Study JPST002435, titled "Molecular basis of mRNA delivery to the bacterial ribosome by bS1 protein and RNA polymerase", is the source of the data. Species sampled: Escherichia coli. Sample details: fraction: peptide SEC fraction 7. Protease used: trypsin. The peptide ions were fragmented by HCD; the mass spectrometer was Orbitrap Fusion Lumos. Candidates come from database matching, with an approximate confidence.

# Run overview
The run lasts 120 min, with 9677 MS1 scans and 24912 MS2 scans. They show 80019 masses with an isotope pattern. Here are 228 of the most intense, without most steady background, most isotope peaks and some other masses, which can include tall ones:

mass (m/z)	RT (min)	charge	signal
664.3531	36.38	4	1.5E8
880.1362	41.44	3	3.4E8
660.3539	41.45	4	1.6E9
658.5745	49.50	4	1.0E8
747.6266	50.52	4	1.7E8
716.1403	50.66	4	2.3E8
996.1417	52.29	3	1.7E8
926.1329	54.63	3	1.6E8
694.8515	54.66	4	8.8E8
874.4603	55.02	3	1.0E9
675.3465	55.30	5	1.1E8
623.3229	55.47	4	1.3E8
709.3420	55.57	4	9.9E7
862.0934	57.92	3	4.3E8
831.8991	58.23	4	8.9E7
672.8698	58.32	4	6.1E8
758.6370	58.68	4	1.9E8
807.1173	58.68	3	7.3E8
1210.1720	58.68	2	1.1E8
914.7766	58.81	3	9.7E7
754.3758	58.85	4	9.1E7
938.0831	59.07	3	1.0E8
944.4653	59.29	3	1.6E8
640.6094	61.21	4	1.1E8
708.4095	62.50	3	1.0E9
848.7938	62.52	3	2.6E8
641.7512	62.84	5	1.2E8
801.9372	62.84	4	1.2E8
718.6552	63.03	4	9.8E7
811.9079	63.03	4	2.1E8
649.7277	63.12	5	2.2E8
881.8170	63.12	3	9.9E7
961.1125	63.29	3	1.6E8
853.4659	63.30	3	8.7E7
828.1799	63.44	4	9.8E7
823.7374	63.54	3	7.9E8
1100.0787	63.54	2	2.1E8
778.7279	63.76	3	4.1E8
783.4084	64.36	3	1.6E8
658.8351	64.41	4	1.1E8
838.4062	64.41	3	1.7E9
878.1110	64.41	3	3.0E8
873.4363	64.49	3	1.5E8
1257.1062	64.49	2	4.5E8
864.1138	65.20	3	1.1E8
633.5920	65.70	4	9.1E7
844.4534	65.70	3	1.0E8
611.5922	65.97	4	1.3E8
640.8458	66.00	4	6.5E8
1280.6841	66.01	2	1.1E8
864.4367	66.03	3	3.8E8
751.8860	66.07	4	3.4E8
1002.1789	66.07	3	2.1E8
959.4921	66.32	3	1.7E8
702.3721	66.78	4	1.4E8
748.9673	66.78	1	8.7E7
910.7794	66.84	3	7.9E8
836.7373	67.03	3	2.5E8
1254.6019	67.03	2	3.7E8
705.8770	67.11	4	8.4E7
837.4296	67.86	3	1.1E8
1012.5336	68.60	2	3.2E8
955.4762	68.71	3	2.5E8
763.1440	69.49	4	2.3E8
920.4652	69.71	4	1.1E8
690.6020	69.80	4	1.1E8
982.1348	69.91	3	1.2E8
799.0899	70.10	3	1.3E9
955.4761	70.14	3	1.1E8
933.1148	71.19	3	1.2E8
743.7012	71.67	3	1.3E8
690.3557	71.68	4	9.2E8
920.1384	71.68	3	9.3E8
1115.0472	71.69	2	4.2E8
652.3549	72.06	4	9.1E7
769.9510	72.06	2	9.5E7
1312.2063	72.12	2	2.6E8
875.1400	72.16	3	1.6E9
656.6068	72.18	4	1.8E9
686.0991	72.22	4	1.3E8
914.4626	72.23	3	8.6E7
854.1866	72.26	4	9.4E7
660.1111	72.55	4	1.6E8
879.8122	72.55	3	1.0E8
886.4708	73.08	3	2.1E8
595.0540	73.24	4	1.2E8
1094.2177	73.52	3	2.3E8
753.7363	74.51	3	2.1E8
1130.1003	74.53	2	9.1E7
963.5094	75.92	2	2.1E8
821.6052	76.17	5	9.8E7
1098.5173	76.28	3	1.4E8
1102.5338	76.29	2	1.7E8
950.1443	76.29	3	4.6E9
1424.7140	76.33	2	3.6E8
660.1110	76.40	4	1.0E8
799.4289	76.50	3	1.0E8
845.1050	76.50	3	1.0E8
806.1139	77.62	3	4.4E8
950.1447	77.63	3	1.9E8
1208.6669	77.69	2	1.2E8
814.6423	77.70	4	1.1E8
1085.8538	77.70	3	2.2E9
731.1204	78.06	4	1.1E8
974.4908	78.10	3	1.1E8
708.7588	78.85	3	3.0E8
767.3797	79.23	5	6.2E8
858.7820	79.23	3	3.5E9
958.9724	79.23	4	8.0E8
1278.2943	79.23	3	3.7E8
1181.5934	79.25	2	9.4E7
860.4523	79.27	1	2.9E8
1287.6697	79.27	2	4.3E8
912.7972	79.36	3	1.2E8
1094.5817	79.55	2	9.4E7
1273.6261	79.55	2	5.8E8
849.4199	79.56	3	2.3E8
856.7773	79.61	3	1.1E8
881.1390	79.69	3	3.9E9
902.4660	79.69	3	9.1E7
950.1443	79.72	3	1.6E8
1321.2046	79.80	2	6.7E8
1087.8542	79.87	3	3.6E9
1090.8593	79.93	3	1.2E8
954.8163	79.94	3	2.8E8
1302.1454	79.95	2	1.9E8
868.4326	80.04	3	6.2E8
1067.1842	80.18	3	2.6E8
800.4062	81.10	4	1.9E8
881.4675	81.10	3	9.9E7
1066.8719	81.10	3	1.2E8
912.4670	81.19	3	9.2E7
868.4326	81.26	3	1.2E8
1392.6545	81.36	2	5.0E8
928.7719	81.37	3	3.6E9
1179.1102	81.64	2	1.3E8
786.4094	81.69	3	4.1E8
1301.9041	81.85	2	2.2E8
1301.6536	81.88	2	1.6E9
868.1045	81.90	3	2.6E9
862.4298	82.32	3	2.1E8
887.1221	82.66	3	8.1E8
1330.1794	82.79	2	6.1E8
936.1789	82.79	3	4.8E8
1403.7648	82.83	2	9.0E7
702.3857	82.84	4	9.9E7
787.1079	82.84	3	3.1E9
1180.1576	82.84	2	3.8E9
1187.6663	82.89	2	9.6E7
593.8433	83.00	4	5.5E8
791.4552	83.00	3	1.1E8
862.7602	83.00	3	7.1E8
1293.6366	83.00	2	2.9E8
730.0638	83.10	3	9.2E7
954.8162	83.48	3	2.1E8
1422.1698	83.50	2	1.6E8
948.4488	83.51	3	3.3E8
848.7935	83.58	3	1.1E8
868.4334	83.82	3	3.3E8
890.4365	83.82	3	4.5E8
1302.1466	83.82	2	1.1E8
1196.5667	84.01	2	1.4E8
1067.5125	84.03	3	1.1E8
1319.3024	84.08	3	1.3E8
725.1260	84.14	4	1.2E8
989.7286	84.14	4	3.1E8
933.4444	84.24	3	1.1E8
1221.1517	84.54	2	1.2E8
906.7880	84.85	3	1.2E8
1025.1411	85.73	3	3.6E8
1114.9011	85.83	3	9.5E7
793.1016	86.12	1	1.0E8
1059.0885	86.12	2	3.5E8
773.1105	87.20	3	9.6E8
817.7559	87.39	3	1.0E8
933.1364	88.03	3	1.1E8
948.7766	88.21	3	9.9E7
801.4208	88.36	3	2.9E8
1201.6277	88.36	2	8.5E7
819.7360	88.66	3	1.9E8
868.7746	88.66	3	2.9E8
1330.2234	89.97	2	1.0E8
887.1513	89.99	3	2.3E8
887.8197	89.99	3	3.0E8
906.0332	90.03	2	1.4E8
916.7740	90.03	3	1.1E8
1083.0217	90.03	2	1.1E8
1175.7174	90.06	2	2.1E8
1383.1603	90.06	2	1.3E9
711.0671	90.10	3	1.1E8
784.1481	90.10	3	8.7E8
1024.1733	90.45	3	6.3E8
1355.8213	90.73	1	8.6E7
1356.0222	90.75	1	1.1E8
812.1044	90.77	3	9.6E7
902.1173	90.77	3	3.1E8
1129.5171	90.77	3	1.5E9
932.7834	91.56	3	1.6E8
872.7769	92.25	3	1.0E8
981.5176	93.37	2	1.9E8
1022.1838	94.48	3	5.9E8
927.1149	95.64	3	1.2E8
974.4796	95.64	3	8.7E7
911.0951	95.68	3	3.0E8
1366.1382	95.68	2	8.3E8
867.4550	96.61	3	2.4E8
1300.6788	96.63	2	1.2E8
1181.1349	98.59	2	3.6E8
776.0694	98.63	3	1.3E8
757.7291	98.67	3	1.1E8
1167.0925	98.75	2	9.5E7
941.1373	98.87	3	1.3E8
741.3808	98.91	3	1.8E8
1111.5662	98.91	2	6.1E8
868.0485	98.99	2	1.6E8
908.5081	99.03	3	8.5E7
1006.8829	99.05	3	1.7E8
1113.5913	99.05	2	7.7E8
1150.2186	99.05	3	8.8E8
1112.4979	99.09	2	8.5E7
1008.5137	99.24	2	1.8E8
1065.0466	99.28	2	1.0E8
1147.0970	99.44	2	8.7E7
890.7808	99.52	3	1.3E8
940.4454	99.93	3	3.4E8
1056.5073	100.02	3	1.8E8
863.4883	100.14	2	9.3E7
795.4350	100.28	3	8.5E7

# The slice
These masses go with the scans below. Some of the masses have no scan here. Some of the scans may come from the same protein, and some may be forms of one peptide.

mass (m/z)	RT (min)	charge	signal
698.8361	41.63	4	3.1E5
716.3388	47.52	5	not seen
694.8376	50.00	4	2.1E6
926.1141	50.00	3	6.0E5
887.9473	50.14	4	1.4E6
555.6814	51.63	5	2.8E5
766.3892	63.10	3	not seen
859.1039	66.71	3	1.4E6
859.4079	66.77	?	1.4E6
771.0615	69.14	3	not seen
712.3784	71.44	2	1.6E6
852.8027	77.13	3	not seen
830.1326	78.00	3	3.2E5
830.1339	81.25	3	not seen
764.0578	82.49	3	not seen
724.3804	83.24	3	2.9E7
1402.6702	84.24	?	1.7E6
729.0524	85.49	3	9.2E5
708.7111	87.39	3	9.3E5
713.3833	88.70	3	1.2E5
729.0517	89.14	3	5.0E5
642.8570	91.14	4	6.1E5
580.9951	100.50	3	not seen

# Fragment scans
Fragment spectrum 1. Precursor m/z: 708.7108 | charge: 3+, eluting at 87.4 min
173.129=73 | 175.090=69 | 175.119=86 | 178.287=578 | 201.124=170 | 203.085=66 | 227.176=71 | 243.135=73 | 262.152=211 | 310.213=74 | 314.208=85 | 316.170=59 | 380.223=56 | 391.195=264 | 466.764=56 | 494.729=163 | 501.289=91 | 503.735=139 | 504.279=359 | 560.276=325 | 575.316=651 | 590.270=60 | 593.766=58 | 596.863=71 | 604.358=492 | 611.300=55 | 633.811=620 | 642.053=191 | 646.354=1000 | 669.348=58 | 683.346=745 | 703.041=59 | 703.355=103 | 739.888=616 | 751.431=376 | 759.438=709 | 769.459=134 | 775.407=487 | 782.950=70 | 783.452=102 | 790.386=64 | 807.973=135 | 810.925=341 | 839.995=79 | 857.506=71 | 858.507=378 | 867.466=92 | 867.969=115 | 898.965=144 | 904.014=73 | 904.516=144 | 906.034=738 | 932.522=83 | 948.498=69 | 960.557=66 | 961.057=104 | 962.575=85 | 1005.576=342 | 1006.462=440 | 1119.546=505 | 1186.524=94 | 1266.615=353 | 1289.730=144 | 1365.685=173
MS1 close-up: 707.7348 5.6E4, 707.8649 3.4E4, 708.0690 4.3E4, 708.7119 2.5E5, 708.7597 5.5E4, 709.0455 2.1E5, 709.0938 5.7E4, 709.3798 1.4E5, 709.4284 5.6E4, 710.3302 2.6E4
Ranking:
- RGDNFISSELFVLAALESR | almost certain
Source protein: Chaperone protein ClpB (clpB, P63285)
Fragment assignments:
y6 646.35
b12 2+ 683.35
y7 759.44
y5 575.32
b11 2+ 633.81
b13 2+ 739.89
b10 1119.55
b14 2+ 775.41
b9 1006.46
y8 858.51
y4 504.28
b11 1266.62
y9 1005.58
b15 2+ 810.93
b10 2+ 560.28
y3 391.20
y2 262.15
b12 1365.69
int(IS) 201.12
b9-H2O 2+ 494.73
b9 2+ 503.74
b16 2+ isotope 867.97
b6 703.36
b16 2+ 867.47
y1 175.12
int(EL) 243.14
int(IS-CO) 173.13
b7 790.39
b5 590.27
precursor-NH3 3+ 703.04
y7 2+ 380.22

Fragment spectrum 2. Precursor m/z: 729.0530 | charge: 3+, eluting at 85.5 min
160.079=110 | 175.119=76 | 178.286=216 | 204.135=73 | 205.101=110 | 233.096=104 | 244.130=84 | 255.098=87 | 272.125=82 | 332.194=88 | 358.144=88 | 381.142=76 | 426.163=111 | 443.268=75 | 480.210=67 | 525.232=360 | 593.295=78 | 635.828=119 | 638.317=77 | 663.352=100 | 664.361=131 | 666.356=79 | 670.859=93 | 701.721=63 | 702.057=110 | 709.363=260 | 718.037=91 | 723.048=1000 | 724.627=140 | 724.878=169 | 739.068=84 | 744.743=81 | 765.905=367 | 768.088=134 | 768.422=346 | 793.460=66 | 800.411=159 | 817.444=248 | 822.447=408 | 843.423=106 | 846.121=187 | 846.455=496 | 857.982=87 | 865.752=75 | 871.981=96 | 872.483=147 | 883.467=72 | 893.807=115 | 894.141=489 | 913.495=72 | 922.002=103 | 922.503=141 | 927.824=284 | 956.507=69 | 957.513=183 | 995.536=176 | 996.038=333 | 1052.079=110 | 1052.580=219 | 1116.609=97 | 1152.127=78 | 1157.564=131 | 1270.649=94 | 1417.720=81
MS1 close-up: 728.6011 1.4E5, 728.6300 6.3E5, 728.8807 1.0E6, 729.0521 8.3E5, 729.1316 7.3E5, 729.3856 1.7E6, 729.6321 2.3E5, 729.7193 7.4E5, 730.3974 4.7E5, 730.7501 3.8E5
Ranking:
- QE[Methyl]GNVILFIDELHTMVGAGK | highly likely
Source protein: Chaperone protein ClpB (clpB, P63285)
Fragment assignments:
precursor-H2O 3+ 723.05
y15 2+ 822.45
y14 2+ 765.91
b5-NH3 525.23
b7 768.42
y13 2+ 709.36
y18 2+ 957.51
y8 800.41
y16 2+ isotope 872.48
y11 1157.56
y12 2+ 635.83
b4-NH3 426.16
int(TM-CO) 205.10
int(TM) 233.10
y7 663.35
y16 2+ 871.98
y12 1270.65
y4 332.19
b2-NH3 255.10
a2 244.13
b2 272.13
y13 1417.72
b6-NH3 638.32
y2 204.14
y9 913.50

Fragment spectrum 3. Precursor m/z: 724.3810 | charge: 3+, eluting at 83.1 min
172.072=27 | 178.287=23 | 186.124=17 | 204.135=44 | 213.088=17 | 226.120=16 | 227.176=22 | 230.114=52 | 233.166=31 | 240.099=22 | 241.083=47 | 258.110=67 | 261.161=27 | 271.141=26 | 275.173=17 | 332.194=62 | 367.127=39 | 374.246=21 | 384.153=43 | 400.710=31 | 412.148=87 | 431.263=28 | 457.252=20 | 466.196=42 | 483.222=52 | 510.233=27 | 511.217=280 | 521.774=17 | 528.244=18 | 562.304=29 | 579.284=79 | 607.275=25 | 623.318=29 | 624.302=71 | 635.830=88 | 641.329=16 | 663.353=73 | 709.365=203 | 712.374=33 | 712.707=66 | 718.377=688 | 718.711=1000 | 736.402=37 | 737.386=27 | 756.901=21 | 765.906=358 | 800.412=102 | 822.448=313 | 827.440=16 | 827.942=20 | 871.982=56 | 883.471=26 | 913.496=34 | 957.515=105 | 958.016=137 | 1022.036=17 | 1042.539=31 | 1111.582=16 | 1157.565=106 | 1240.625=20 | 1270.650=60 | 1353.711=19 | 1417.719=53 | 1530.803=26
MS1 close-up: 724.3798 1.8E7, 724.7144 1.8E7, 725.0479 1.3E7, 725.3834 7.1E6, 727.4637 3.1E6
Against scan 2, the neutral mass is about 14.02 Da lighter. Recurring here: scan 2's y12, y12 2+, y13, y13 2+, y14 2+, y15 2+, y16 2+ and y18 2+. Moved by the same mass: scan 2's b2 to 258.11.
Ranking:
- QEGNVILFIDELHTMVGAGK | almost certain
Source protein: Chaperone protein ClpB (clpB, P63285)
Fragment assignments:
precursor-NH3 3+ 718.71
precursor-H2O 3+ 718.38
y14 2+ 765.91
y15 2+ 822.45
b5-NH3 511.22
y13 2+ 709.37
y18 2+ isotope 958.02
y11 1157.57
y18 2+ 957.52
y8 800.41
y12 2+ 635.83
b4-NH3 412.15
y11 2+ 579.28
y7 663.35
b6-NH3 624.30
b2 258.11
y4 332.19
y12 1270.65
y16 2+ 871.98
y13 1417.72
a2 230.11
b2-NH3 241.08
y2 204.14
b7-H2O 736.40
y9 913.50
y8 2+ 400.71
y10 1042.54
int(LF-CO) 233.17
b6-H2O 623.32
y6 562.30
y5 431.26
b5-H2O 510.23
int(GN) 172.07
b7-NH3 737.39
int(LF) 261.16
int(GNV) 271.14
b8-H2O 883.47
y14 1530.80
b2-H2O 240.10
int(IL) 227.18
y14-H2O 2+ 756.90
int(ILF) 374.25
b11-H2O 1240.63
y9 2+ 457.25
b12-H2O 1353.71
b5 528.24
y2-H2O 186.12
y3 275.17
y19 2+ 1022.04
y10 2+ 521.77
b10-H2O 1111.58
b6 641.33

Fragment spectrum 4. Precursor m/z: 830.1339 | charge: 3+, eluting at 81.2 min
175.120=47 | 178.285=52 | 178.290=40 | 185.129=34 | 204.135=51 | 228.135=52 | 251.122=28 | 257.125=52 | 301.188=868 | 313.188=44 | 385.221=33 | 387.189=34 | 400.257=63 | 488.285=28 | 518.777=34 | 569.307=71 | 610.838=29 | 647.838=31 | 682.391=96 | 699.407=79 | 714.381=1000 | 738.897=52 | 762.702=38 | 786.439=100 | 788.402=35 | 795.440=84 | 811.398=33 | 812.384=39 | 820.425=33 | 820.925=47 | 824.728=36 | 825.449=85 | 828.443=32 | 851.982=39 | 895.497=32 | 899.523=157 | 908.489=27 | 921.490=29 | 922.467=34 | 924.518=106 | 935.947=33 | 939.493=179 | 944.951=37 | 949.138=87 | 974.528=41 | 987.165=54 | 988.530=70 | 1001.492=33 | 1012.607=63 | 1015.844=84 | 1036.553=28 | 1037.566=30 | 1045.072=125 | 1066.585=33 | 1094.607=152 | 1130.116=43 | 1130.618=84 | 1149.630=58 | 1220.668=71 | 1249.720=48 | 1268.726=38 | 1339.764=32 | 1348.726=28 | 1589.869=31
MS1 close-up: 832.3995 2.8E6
Ranking:
- AIQQQIE[Methyl]NPLAQQILSGELVPGK | highly likely
Source protein: Chaperone protein ClpB (clpB, P63285)
Fragment assignments:
y3 301.19
b8 939.49
y9 899.52
y8 786.44
b6 682.39
b7 825.45
y7 699.41
b11 1220.67
b5 569.31
y10 1012.61
y4 400.26
b10 1149.63
int(QQ) 257.13
y2 204.14
b3 313.19
y12 1268.73
b8-NH3 922.47
b2 185.13
int(LSGE) 387.19
y17-NH3 2+ 895.50
y13 1339.76
b14 1589.87
b8-H2O 921.49
b9 1036.55
b12 1348.73

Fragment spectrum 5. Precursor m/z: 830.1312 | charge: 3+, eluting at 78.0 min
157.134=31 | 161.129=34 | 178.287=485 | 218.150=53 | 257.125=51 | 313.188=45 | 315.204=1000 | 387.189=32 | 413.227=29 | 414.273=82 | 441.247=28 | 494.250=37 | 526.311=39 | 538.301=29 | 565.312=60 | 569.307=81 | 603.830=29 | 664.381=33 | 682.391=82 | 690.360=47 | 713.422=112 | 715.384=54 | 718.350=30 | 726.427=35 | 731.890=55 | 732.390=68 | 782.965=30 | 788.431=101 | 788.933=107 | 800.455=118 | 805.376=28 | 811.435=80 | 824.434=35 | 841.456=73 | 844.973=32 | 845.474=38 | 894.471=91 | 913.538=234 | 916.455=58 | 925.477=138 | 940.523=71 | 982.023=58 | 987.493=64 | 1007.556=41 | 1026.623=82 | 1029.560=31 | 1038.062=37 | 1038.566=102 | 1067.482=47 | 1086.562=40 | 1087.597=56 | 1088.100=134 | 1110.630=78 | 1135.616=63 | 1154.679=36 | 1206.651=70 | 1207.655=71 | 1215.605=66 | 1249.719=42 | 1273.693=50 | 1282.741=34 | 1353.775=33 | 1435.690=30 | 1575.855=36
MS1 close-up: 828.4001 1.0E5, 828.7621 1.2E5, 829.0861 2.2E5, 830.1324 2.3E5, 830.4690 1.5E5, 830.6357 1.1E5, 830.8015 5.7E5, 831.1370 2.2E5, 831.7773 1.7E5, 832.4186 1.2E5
Ranking: no reliable match

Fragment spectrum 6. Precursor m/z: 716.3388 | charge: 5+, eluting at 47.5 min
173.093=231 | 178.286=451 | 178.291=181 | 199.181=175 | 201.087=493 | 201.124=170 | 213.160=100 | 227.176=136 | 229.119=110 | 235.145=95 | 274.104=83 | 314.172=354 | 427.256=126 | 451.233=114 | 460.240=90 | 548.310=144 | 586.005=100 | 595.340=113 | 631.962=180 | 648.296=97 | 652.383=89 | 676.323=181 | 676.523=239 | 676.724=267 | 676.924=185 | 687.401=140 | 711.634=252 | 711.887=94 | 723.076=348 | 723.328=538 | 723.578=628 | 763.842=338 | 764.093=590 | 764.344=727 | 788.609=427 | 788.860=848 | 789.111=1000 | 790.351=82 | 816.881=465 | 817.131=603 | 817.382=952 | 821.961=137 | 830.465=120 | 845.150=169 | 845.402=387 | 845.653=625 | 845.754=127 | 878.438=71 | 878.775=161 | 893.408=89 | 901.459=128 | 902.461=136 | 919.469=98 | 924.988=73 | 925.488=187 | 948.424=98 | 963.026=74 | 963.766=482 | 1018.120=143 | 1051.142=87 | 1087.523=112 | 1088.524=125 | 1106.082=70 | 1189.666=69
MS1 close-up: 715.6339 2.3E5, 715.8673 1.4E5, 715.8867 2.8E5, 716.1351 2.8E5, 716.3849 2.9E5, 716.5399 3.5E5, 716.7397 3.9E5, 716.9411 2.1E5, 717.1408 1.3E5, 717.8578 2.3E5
Ranking:
- AEIIVYPDAGHAFNADYRPSYHAASAEDGWQR | highly likely
Source protein: Putative carboxymethylenebutenolidase (ysgA, Q8X8L4)
Fragment assignments:
b2 201.09
y26 3+ 963.77
b3 314.17
y30 5+ 2nd isotope 676.72
y30 5+ isotope 676.52
a2 173.09
y30 5+ 3rd isotope 676.92
y30 5+ 676.32
y16 3+ 631.96
y27 3+ 1018.12
b4 427.26
y8 948.42
y28 3+ 1051.14
y6 790.35

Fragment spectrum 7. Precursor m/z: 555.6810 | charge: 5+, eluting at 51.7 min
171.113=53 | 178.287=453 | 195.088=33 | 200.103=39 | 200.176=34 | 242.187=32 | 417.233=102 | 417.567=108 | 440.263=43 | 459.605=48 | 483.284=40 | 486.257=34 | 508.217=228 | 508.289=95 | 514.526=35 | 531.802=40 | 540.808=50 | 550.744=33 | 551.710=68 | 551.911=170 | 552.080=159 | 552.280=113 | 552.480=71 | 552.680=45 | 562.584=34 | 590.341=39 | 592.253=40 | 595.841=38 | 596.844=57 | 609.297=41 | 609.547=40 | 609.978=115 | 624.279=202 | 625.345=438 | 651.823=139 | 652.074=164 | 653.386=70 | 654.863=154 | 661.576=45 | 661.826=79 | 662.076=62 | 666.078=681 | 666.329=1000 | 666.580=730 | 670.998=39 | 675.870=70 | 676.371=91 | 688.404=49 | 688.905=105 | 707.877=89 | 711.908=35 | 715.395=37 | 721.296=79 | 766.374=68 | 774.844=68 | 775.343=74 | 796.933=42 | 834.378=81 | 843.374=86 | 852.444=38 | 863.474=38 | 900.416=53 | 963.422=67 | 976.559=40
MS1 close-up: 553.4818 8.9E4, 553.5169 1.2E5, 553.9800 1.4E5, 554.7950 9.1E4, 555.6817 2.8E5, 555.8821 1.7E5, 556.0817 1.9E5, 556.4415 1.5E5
Ranking:
- LGGLHSAQVLLHSVDFHEIEEC[Carbamidomethyl]QR | almost certain
Source protein: L-aspartate/glutamate-specific racemase (ygeA, A0A0H3JGH6)
Fragment assignments:
y9 2+ 624.28
precursor-H2O 5+ 552.08
precursor-NH3 5+ 552.28
y13 2+ 843.37
y6 834.38
y5 721.30
y12 2+ isotope 775.34
precursor-NH3 5+ isotope 552.48
y19 3+ 766.37
y12 2+ 774.84
y7 963.42
b2 171.11
precursor-NH3 5+ 2nd isotope 552.68
b10 976.56
y4 592.25
y16 3+ 671.00
b9 863.47
y13 3+ 562.58
y8 2+ 550.74

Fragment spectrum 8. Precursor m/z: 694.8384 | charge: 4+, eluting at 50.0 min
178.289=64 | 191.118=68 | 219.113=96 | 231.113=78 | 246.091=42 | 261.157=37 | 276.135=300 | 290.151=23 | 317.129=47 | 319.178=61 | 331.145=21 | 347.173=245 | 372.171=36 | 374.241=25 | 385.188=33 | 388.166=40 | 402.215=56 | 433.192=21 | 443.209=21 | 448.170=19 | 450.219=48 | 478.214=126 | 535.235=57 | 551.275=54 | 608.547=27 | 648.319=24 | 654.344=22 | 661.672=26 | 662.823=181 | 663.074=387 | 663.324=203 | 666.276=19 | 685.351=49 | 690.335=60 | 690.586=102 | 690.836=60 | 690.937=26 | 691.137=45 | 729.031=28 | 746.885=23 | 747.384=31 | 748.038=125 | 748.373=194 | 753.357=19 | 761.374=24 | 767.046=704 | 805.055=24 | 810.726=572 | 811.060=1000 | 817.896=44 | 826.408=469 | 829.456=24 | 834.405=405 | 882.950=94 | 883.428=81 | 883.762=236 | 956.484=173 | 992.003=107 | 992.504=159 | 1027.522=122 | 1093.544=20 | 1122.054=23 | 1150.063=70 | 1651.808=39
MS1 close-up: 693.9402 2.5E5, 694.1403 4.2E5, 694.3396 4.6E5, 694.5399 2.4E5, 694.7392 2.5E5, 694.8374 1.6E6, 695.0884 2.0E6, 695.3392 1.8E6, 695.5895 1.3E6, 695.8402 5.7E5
Ranking:
- GAFAMGGMAAFIPSKDEEHNNQVLNK | almost certain
Source protein: Malate synthase A (aceB, P08997)
Fragment assignments:
y22 3+ isotope 811.06
y21 3+ 767.05
y22 3+ 810.73
y14 2+ 826.41
y23 3+ 834.41
y24 4+ isotope 663.07
b3 276.14
b4 347.17
y24 3+ isotope 883.76
y24 4+ 2nd isotope 663.32
y20 3+ isotope 748.37
y24 4+ 662.82
y16 2+ 956.48
y17 2+ isotope 992.50
b5 478.21
y20 3+ 748.04
y18 2+ 1027.52
y17 2+ 992.00
precursor-NH3 4+ 690.59
int(AF) 219.11
y15 2+ 882.95
y24 3+ 883.43
y21 2+ 1150.06
int(AF-CO) 191.12
a4 319.18
precursor-NH3 4+ isotope 690.84
precursor-H2O 4+ 690.34
b6 535.24
y14 3+ 551.28
y18 3+ 685.35
a5 450.22
int(AMGG) 317.13
y14-NH3 2+ 817.90
int(MGG) 246.09
y14 1651.81
y2 261.16
y19 3+ 729.03
y17 3+ 661.67
y3 374.24
y7 829.46
int(AFA) 290.15
int(GMAA) 331.15

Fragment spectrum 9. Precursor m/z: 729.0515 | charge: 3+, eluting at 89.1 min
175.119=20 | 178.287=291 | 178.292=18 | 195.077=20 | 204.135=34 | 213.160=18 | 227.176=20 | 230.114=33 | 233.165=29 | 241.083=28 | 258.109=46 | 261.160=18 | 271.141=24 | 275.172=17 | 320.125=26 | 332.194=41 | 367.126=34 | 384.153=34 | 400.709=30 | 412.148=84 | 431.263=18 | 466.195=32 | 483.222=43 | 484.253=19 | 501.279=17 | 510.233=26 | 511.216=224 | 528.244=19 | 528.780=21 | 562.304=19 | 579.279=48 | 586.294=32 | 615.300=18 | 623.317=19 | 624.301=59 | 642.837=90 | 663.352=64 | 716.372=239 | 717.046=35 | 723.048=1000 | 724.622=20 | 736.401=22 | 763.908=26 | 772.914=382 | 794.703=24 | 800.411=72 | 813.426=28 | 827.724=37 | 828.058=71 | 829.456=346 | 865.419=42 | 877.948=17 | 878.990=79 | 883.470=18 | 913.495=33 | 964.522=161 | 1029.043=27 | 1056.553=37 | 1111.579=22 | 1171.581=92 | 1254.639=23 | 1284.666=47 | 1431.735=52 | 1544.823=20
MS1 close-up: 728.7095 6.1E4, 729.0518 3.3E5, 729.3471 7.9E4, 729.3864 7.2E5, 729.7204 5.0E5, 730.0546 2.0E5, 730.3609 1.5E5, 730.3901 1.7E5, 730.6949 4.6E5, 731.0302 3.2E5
Same precursor as scan 2, but 4 min later. A modification may sit on another residue here, which would move the fragments between the two sites. The peaks in common include scan 2's y2, y4, y7, y8 and y9.
Ranking:
- QEGNVILFIDE[Methyl]LHTMVGAGK | highly likely
Source protein: Chaperone protein ClpB (clpB, P63285)
Fragment assignments:
precursor-H2O 3+ 723.05
y14 2+ 772.91
y15 2+ 829.46
y13 2+ 716.37
b5-NH3 511.22
y18 2+ 964.52
y11 1171.58
y12 2+ 642.84
b4-NH3 412.15
y16 2+ 878.99
y8 800.41
y7 663.35
b6-NH3 624.30
y13 1431.74
y12 1284.67
b2 258.11
y4 332.19
y10 1056.55
y2 204.14
y9 913.50
a2 230.11
y11 2+ 586.29
y8 2+ 400.71
int(LF-CO) 233.17
b2-NH3 241.08
y19 2+ 1029.04
b5-H2O 510.23
y14-H2O 2+ 763.91
int(GNV) 271.14
b11-H2O 1254.64
b10-H2O 1111.58
b7-H2O 736.40
y10 2+ 528.78
y14 1544.82
int(IL) 227.18
y6 562.30
b6-H2O 623.32
b5 528.24
y5 431.26
int(VI) 213.16
b8-H2O 883.47
int(LF) 261.16
y3 275.17
b15 2+ 877.95

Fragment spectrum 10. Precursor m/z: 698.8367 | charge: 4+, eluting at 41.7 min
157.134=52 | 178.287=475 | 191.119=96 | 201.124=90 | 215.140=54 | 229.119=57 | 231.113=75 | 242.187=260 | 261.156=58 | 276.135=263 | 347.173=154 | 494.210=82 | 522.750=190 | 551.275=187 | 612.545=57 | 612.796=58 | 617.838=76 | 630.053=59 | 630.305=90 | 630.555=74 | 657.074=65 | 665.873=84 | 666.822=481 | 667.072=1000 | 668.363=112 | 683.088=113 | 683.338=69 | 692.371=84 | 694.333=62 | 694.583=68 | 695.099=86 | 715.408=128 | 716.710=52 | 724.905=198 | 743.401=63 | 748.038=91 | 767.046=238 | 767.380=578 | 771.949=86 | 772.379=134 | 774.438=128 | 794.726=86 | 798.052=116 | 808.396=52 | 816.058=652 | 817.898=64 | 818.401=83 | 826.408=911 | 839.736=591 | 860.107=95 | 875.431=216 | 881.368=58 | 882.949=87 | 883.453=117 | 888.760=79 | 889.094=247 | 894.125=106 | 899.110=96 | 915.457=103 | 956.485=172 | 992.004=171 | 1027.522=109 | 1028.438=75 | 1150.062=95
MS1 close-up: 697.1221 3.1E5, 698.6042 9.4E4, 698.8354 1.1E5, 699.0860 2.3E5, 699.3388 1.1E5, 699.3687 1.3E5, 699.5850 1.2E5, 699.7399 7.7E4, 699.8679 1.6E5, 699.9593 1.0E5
Against scan 8, the neutral mass is about 15.99 Da heavier. Shared peaks include scan 8's y14 3+, y15 2+, y16 2+, y17 2+, y18 2+, y20 3+, y21 2+ and y21 3+. Moved by the same mass, divided by the ion's charge: that scan's b5 to 494.21, y22 3+ to 816.06, y23 3+ to 839.74, y24 3+ to 888.76, y24 4+ to 666.82.
Ranking:
- GAFAM[Oxidation]GGMAAFIPSKDEEHNNQVLNK | highly likely
- GAFAMGGM[Oxidation]AAFIPSKDEEHNNQVLNK | less likely
Same sequence; the site is what is uncertain.
Source protein: Malate synthase A (aceB, P08997)
Fragment assignments for the first candidate:
y24 4+ isotope 667.07
y14 2+ 826.41
y22 3+ 816.06
y23 3+ 839.74
y21 3+ isotope 767.38
y24 4+ 666.82
b3 276.14
y21 3+ 767.05
y14 3+ 551.28
y16 2+ 956.49
y17 2+ 992.00
b4 347.17
y6 715.41
y15 2+ isotope 883.45
y18 2+ 1027.52
y21 2+ 1150.06
y20 3+ 748.04
y23 4+ isotope 630.31
y15 2+ 882.95
y14-NH3 2+ isotope 818.40
b5 494.21
y24 3+ 888.76
b11 1028.44
y23 4+ 2nd isotope 630.56
precursor-NH3 4+ 694.58
y14-NH3 2+ 817.90
precursor-H2O 4+ 694.33
y23 4+ 630.05
b10 881.37
y2 261.16

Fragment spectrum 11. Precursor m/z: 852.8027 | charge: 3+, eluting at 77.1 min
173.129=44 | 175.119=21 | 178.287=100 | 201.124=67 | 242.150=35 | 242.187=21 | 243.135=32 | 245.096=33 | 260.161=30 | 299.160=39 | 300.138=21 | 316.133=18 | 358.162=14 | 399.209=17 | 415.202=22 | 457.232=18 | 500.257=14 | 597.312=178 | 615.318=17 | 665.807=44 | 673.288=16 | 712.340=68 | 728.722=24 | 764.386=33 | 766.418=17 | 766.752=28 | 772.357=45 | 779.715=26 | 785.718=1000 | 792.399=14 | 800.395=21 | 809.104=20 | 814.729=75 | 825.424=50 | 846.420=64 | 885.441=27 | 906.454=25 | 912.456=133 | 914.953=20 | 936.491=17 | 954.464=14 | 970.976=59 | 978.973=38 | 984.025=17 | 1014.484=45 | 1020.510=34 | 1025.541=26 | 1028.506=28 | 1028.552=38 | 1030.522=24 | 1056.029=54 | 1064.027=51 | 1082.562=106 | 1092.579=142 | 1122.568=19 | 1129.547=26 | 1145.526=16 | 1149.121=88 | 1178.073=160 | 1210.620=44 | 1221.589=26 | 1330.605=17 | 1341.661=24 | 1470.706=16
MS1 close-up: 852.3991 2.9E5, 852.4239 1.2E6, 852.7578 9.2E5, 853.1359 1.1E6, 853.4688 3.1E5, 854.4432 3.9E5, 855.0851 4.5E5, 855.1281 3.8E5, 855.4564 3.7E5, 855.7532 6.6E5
Ranking:
- IDEVVVFHPLGEQHIASIAQIQL | highly likely
Source protein: Chaperone protein ClpB (clpB, P63285)
Fragment assignments:
b20 2+ 1092.58
b21 2+ 1149.12
a2 201.12
b19 2+ 1028.55
y2-H2O 242.15
y2-NH3 243.14
y2 260.16
b4 457.23
b18-H2O 2+ 984.03
b17 2+ 936.49
b3 358.16
b14-NH3 2+ 792.40

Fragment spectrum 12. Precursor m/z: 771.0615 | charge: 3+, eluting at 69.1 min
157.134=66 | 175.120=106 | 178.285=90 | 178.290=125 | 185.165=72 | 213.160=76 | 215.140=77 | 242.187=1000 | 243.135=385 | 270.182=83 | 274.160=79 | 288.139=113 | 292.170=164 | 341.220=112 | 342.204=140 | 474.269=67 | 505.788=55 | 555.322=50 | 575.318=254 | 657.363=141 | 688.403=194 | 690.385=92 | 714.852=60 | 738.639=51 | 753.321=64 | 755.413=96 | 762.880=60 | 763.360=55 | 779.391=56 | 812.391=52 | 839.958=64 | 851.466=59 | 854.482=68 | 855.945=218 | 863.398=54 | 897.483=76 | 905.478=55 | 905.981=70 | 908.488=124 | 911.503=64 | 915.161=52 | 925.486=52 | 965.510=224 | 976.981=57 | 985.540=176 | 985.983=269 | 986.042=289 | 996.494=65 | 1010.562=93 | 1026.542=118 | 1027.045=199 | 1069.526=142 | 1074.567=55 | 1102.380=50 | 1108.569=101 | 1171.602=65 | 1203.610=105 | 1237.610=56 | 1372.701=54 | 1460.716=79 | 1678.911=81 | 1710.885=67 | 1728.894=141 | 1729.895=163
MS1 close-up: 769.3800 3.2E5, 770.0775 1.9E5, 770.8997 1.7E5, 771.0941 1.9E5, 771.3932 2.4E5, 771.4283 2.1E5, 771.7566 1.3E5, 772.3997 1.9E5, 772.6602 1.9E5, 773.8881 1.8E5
Ranking:
- LVGAPPGYVGYEE[Methyl]GGYLTEAVR | highly likely
Source protein: Chaperone protein ClpB (clpB, P63285)
Fragment assignments:
a3 242.19
y18 2+ 985.98
y5 575.32
y9 965.51
y6 688.40
y8 908.49
b4 341.22
y1 175.12
b12 1203.61
y10 1108.57
b8 755.41
b3 270.18
b15 1460.72
int(LT) 215.14
b2 213.16
a2 185.17
b9 854.48
y4 474.27
b10 911.50
y7 851.47
y18-H2O 2+ 976.98
y11 1237.61
b11 1074.57

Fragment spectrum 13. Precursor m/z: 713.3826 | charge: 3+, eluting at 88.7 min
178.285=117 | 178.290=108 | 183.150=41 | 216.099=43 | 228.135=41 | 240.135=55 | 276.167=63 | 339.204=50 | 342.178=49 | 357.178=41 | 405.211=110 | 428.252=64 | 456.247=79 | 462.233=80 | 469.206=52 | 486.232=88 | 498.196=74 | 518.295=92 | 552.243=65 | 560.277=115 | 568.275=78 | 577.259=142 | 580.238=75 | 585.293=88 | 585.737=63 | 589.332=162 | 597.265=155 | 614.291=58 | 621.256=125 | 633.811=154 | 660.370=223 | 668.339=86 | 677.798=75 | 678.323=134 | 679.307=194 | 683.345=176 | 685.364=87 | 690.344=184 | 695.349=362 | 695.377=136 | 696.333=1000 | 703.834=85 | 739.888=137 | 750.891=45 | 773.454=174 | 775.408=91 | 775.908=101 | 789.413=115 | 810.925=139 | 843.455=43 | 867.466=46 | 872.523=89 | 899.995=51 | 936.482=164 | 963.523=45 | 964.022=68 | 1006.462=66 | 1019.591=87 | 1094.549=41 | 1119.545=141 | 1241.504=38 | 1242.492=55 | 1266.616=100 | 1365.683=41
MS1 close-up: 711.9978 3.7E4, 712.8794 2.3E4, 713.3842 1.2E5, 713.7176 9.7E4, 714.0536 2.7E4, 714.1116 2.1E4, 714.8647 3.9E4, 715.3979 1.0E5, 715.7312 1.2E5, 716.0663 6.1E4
Ranking:
- RGDNFISSELFVLAALE[Methyl]SR | about even
- RGDNFISSELFVLAALESR[Methyl] | about even
Same sequence; the site is what is uncertain.
Source protein: Chaperone protein ClpB (clpB, P63285)
Fragment assignments for the first candidate:
y6 660.37
b12 2+ 683.35
y7 773.45
y5 589.33
b11 2+ 633.81
b10 1119.55
b15 2+ 810.93
b13 2+ 739.89
b10 2+ 560.28
y3 405.21
b14 2+ isotope 775.91
b11 1266.62
y4 518.30
b14 2+ 775.41
y8 872.52
y9 1019.59
int(NFIS) 462.23
b9 1006.46
y8-NH3 2+ 428.25
b16 2+ 867.47
b12 1365.68

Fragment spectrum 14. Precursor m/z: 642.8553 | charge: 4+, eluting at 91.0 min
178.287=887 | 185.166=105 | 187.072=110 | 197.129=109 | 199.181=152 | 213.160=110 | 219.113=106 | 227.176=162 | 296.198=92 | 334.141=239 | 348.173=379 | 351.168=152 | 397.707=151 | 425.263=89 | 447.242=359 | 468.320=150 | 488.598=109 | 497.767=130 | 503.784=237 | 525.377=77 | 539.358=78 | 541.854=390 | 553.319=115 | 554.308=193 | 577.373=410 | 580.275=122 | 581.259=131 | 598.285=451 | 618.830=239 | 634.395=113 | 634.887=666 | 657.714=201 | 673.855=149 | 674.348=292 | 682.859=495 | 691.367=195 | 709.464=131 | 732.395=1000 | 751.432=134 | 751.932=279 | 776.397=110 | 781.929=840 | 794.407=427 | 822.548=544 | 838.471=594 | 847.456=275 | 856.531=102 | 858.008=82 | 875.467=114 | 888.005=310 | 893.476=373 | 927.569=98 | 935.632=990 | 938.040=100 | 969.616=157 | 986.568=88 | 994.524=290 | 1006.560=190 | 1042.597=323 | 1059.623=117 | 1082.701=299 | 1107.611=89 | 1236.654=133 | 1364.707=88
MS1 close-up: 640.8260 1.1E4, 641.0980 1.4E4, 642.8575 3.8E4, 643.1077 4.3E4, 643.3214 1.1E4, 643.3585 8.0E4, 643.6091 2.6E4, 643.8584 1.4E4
Ranking:
- QSDGPLPVVIVVQEIFGVHEHIR | almost certain
Source protein: Putative carboxymethylenebutenolidase (ysgA, Q8X8L4)
Fragment assignments:
y12 2+ 732.40
y13 2+ 781.93
y14 2+ 838.47
y11 2+ 682.86
b6 598.29
b8 794.41
b9 893.48
y15 2+ 888.01
y8 994.52
y7 847.46
y10 2+ 618.83
y17 3+ 657.71
y5 691.37
y4 554.31
b10 1006.56
y11-H2O 2+ 673.86
y10 1236.65
b6-NH3 581.26
y8 2+ 497.77
b6-H2O 580.28
b9-H2O 875.47
b8-H2O 776.40
int(VI) 213.16
int(PV) 197.13
y12 3+ 488.60
int(VI-CO) 185.17
int(PVV) 296.20
y9 1107.61
y3 425.26
y11 1364.71

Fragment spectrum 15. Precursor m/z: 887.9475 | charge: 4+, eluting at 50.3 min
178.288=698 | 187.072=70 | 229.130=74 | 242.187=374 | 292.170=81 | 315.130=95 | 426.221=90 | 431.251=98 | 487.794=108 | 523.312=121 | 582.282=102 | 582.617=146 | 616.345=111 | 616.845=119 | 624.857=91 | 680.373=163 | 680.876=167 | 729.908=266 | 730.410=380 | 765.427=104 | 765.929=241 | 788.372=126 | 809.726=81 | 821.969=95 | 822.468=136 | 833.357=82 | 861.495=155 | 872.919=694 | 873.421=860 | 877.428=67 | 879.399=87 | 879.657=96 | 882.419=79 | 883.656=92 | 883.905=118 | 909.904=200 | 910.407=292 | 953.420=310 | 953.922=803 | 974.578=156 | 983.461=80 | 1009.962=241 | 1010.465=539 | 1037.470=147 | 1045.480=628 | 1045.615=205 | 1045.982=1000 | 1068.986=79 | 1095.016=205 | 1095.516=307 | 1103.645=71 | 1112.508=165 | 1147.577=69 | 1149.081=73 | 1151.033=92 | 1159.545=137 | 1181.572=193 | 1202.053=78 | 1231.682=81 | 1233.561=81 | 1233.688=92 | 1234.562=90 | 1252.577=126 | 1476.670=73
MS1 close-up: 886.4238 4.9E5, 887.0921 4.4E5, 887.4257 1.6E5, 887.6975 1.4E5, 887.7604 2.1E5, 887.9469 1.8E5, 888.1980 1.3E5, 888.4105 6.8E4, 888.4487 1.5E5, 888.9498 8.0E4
Ranking:
- ILHIQQQLAGEQVALSDEVNQSEQTTNFHNR isolated at M+1 | highly likely
Source protein: Glutaminase 1 (glsA1, P77454)
Fragment assignments:
y18 2+ isotope 1045.98
y16 2+ isotope 953.92
y18 2+ 1045.48
y17 2+ isotope 1010.47
b13 2+ isotope 730.41
y16 2+ 953.42
y19 2+ isotope 1095.52
y15 2+ isotope 910.41
b13 2+ 729.91
b14 2+ isotope 765.93
y17 2+ 1009.96
b9 1045.62
y19 2+ 1095.02
y15 2+ 909.90
b12 2+ isotope 680.88
b12 2+ 680.37
b8 974.58
b7 861.50
b15 2+ isotope 822.47
b9 2+ 523.31
b11 2+ isotope 616.85
b11 2+ 616.35
b8 2+ 487.79
b14 2+ 765.43
b7 2+ 431.25
b15 2+ 821.97
int(GEQ) 315.13
y10 isotope 1234.56
y3 426.22
b11 1231.68
y10 1233.56

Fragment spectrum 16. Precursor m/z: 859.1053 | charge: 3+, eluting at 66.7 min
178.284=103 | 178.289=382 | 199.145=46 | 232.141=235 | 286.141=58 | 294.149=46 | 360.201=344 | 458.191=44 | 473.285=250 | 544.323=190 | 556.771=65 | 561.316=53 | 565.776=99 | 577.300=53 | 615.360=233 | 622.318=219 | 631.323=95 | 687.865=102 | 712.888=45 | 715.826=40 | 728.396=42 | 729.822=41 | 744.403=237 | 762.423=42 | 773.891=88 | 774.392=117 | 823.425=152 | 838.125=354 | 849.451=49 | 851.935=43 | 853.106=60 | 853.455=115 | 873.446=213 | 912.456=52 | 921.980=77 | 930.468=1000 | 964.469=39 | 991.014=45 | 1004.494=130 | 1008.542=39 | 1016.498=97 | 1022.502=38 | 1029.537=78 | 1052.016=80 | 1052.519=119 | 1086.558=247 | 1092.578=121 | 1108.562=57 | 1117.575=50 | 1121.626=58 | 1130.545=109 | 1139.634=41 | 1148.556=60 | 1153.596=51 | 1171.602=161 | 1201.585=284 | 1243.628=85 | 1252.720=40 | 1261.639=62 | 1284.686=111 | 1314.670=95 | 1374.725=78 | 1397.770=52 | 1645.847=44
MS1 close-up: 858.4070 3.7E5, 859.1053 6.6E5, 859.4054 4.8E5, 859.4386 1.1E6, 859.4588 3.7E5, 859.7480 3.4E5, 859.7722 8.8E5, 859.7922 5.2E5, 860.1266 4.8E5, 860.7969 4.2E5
Ranking:
- WSKWRPSLC[Carbamidomethyl]IC[Carbamidomethyl]QQE[Methyl]SLVIDR | less likely
- WSKWRPSLC[Carbamidomethyl]IC[Carbamidomethyl]QQESLVID[Methyl]R | less likely
Same sequence; the site is what is uncertain.
Source protein: Transcriptional regulatory protein RtcR (rtcR, A0A0H3JIS1), if the peptide is right
Fragment assignments for the first candidate:
b5 744.40
y10-H2O 2+ 622.32
y11 2+ 687.87
y10 2+ 631.32
y10-H2O 1243.63
y11 1374.73
y10 1261.64
precursor-H2O 3+ 853.11
b4-NH3 2+ 286.14

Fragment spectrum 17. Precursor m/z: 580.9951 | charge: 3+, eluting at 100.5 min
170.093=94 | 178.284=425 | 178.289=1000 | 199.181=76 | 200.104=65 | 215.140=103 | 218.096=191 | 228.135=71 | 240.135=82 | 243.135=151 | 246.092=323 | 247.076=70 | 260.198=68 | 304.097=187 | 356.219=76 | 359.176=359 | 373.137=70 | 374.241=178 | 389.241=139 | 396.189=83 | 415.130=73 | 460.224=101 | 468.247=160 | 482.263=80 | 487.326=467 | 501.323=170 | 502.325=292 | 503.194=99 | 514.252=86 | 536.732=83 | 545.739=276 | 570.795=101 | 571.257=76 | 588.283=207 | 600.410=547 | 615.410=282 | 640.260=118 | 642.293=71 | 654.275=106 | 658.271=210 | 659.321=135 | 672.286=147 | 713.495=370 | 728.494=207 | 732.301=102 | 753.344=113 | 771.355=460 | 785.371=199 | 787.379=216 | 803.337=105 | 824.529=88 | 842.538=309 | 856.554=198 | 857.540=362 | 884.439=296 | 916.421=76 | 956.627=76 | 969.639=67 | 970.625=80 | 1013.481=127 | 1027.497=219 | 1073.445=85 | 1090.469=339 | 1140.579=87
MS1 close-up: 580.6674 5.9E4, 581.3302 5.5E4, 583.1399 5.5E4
Ranking: none found

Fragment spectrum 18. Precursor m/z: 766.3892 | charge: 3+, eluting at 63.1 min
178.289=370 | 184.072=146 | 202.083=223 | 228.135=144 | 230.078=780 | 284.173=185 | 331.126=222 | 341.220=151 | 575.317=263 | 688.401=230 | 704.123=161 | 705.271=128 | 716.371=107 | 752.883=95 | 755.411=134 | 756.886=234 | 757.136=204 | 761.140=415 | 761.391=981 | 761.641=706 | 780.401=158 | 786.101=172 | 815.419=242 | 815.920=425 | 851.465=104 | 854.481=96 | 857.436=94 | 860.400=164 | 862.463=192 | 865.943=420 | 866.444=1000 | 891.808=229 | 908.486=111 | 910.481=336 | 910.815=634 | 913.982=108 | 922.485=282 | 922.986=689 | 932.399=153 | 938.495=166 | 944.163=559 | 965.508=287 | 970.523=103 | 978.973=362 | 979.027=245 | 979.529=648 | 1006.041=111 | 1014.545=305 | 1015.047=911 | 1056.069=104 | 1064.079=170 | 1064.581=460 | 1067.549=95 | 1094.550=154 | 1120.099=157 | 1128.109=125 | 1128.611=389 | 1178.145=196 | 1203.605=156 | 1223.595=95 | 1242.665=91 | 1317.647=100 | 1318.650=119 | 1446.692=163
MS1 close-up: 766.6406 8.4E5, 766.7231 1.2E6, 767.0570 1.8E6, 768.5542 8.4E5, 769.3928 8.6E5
Relative to scan 12, the neutral mass is about 14.02 Da lighter. Recurring here: that scan's b8, b9, b12, y5, y6, y7, y8 and y9. Shifted by that mass, divided by the ion's charge: scan 12's b15 to 1446.69, y10 to 1094.55, y11 to 1223.60, y18 2+ to 978.97.
Ranking:
- LVGAPPGYVGYEEGGYLTEAVR | highly likely
Source protein: Chaperone protein ClpB (clpB, P63285)
Fragment assignments:
y18 2+ 978.97
y9 965.51
y5 575.32
y6 688.40
b15 1446.69
b12 1203.61
y10 1094.55
b4 341.22
b8 755.41
y8 908.49
y7 851.47
b9 854.48
y11 1223.60

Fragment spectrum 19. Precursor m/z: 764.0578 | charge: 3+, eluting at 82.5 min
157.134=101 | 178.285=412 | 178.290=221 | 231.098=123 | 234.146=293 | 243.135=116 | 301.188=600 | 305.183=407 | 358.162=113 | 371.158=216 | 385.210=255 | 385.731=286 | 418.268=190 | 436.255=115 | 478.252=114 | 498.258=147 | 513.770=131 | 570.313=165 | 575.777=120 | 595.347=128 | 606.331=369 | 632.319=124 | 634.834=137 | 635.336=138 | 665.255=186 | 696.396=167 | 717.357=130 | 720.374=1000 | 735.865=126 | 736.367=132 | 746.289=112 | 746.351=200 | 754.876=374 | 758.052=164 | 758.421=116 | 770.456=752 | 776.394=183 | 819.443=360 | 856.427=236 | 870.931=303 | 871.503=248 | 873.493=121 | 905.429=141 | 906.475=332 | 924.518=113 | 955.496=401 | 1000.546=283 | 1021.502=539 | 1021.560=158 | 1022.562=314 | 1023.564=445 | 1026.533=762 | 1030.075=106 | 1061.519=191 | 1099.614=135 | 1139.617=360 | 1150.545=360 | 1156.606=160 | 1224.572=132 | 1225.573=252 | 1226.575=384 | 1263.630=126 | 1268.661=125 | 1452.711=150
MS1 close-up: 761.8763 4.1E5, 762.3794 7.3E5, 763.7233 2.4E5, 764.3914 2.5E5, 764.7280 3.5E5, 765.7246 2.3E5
Ranking:
- LGVDPLTC[Carbamidomethyl]VALEDSVNGMIASK isolated at M+1 | almost certain
Source protein: Hexitol phosphatase B (hxpB, Q7ADF8)
Fragment assignments:
y7 720.37
b10 1026.53
y10 1021.50
y3 305.18
b9 955.50
y6 606.33
y11 1150.55
y8 819.44
b11 1139.62
y9 906.48
y2 234.15
b4 385.21
b8 856.43
y4 418.27
b7 696.40
precursor-NH3 3+ 758.05
b14-H2O 1452.71
b6 595.35
y12 1263.63
b12 1268.66
y12 2+ 632.32
y11 2+ 575.78
int(LE) 243.14
int(LED) 358.16

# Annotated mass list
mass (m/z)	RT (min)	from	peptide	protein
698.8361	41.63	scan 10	GAFAM[Oxidation]GGMAAFIPSKDEEHNNQVLNK (site uncertain)	aceB
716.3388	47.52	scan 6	AEIIVYPDAGHAFNADYRPSYHAASAEDGWQR	ysgA
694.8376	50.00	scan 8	GAFAMGGMAAFIPSKDEEHNNQVLNK	aceB
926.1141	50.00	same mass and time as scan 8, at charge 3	GAFAMGGMAAFIPSKDEEHNNQVLNK	aceB
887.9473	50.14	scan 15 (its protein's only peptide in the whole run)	ILHIQQQLAGEQVALSDEVNQSEQTTNFHNR isolated at M+1	glsA1 (rests on one peptide)
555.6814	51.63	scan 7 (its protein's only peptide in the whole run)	LGGLHSAQVLLHSVDFHEIEEC[Carbamidomethyl]QR	ygeA (rests on one peptide)
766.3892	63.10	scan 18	LVGAPPGYVGYEEGGYLTEAVR	clpB
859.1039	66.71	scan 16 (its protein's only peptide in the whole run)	WSKWRPSLC[Carbamidomethyl]IC[Carbamidomethyl]QQE[Methyl]SLVIDR (only a guess)	rtcR, if the peptide is right (rests on one peptide)
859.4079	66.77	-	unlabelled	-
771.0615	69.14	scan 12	LVGAPPGYVGYEE[Methyl]GGYLTEAVR	clpB
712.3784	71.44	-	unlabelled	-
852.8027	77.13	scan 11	IDEVVVFHPLGEQHIASIAQIQL	clpB
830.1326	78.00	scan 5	unlabelled	-
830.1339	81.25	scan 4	AIQQQIE[Methyl]NPLAQQILSGELVPGK	clpB
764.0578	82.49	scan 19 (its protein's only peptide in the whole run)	LGVDPLTC[Carbamidomethyl]VALEDSVNGMIASK isolated at M+1	hxpB (rests on one peptide)
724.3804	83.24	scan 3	QEGNVILFIDELHTMVGAGK	clpB
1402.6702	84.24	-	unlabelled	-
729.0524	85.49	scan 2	QE[Methyl]GNVILFIDELHTMVGAGK	clpB
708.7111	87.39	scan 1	RGDNFISSELFVLAALESR	clpB
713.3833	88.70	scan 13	RGDNFISSELFVLAALE[Methyl]SR (site uncertain)	clpB
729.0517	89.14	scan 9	QEGNVILFIDE[Methyl]LHTMVGAGK	clpB
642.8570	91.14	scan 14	QSDGPLPVVIVVQEIFGVHEHIR	ysgA
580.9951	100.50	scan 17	unlabelled	-

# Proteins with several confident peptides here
- Scans 1, 2, 3, 4, 9, 11, 12, 13 and 18: 5 peptides of Chaperone protein ClpB (clpB, P63285). These scans cover residues 101-119, 269-288, 646-667, 757-779 and 820-842 of its 857 residues.
- Scans 6 and 14: 2 peptides of Putative carboxymethylenebutenolidase (ysgA, Q8X8L4). These scans cover residues 51-73 and 226-257 of its 271 residues.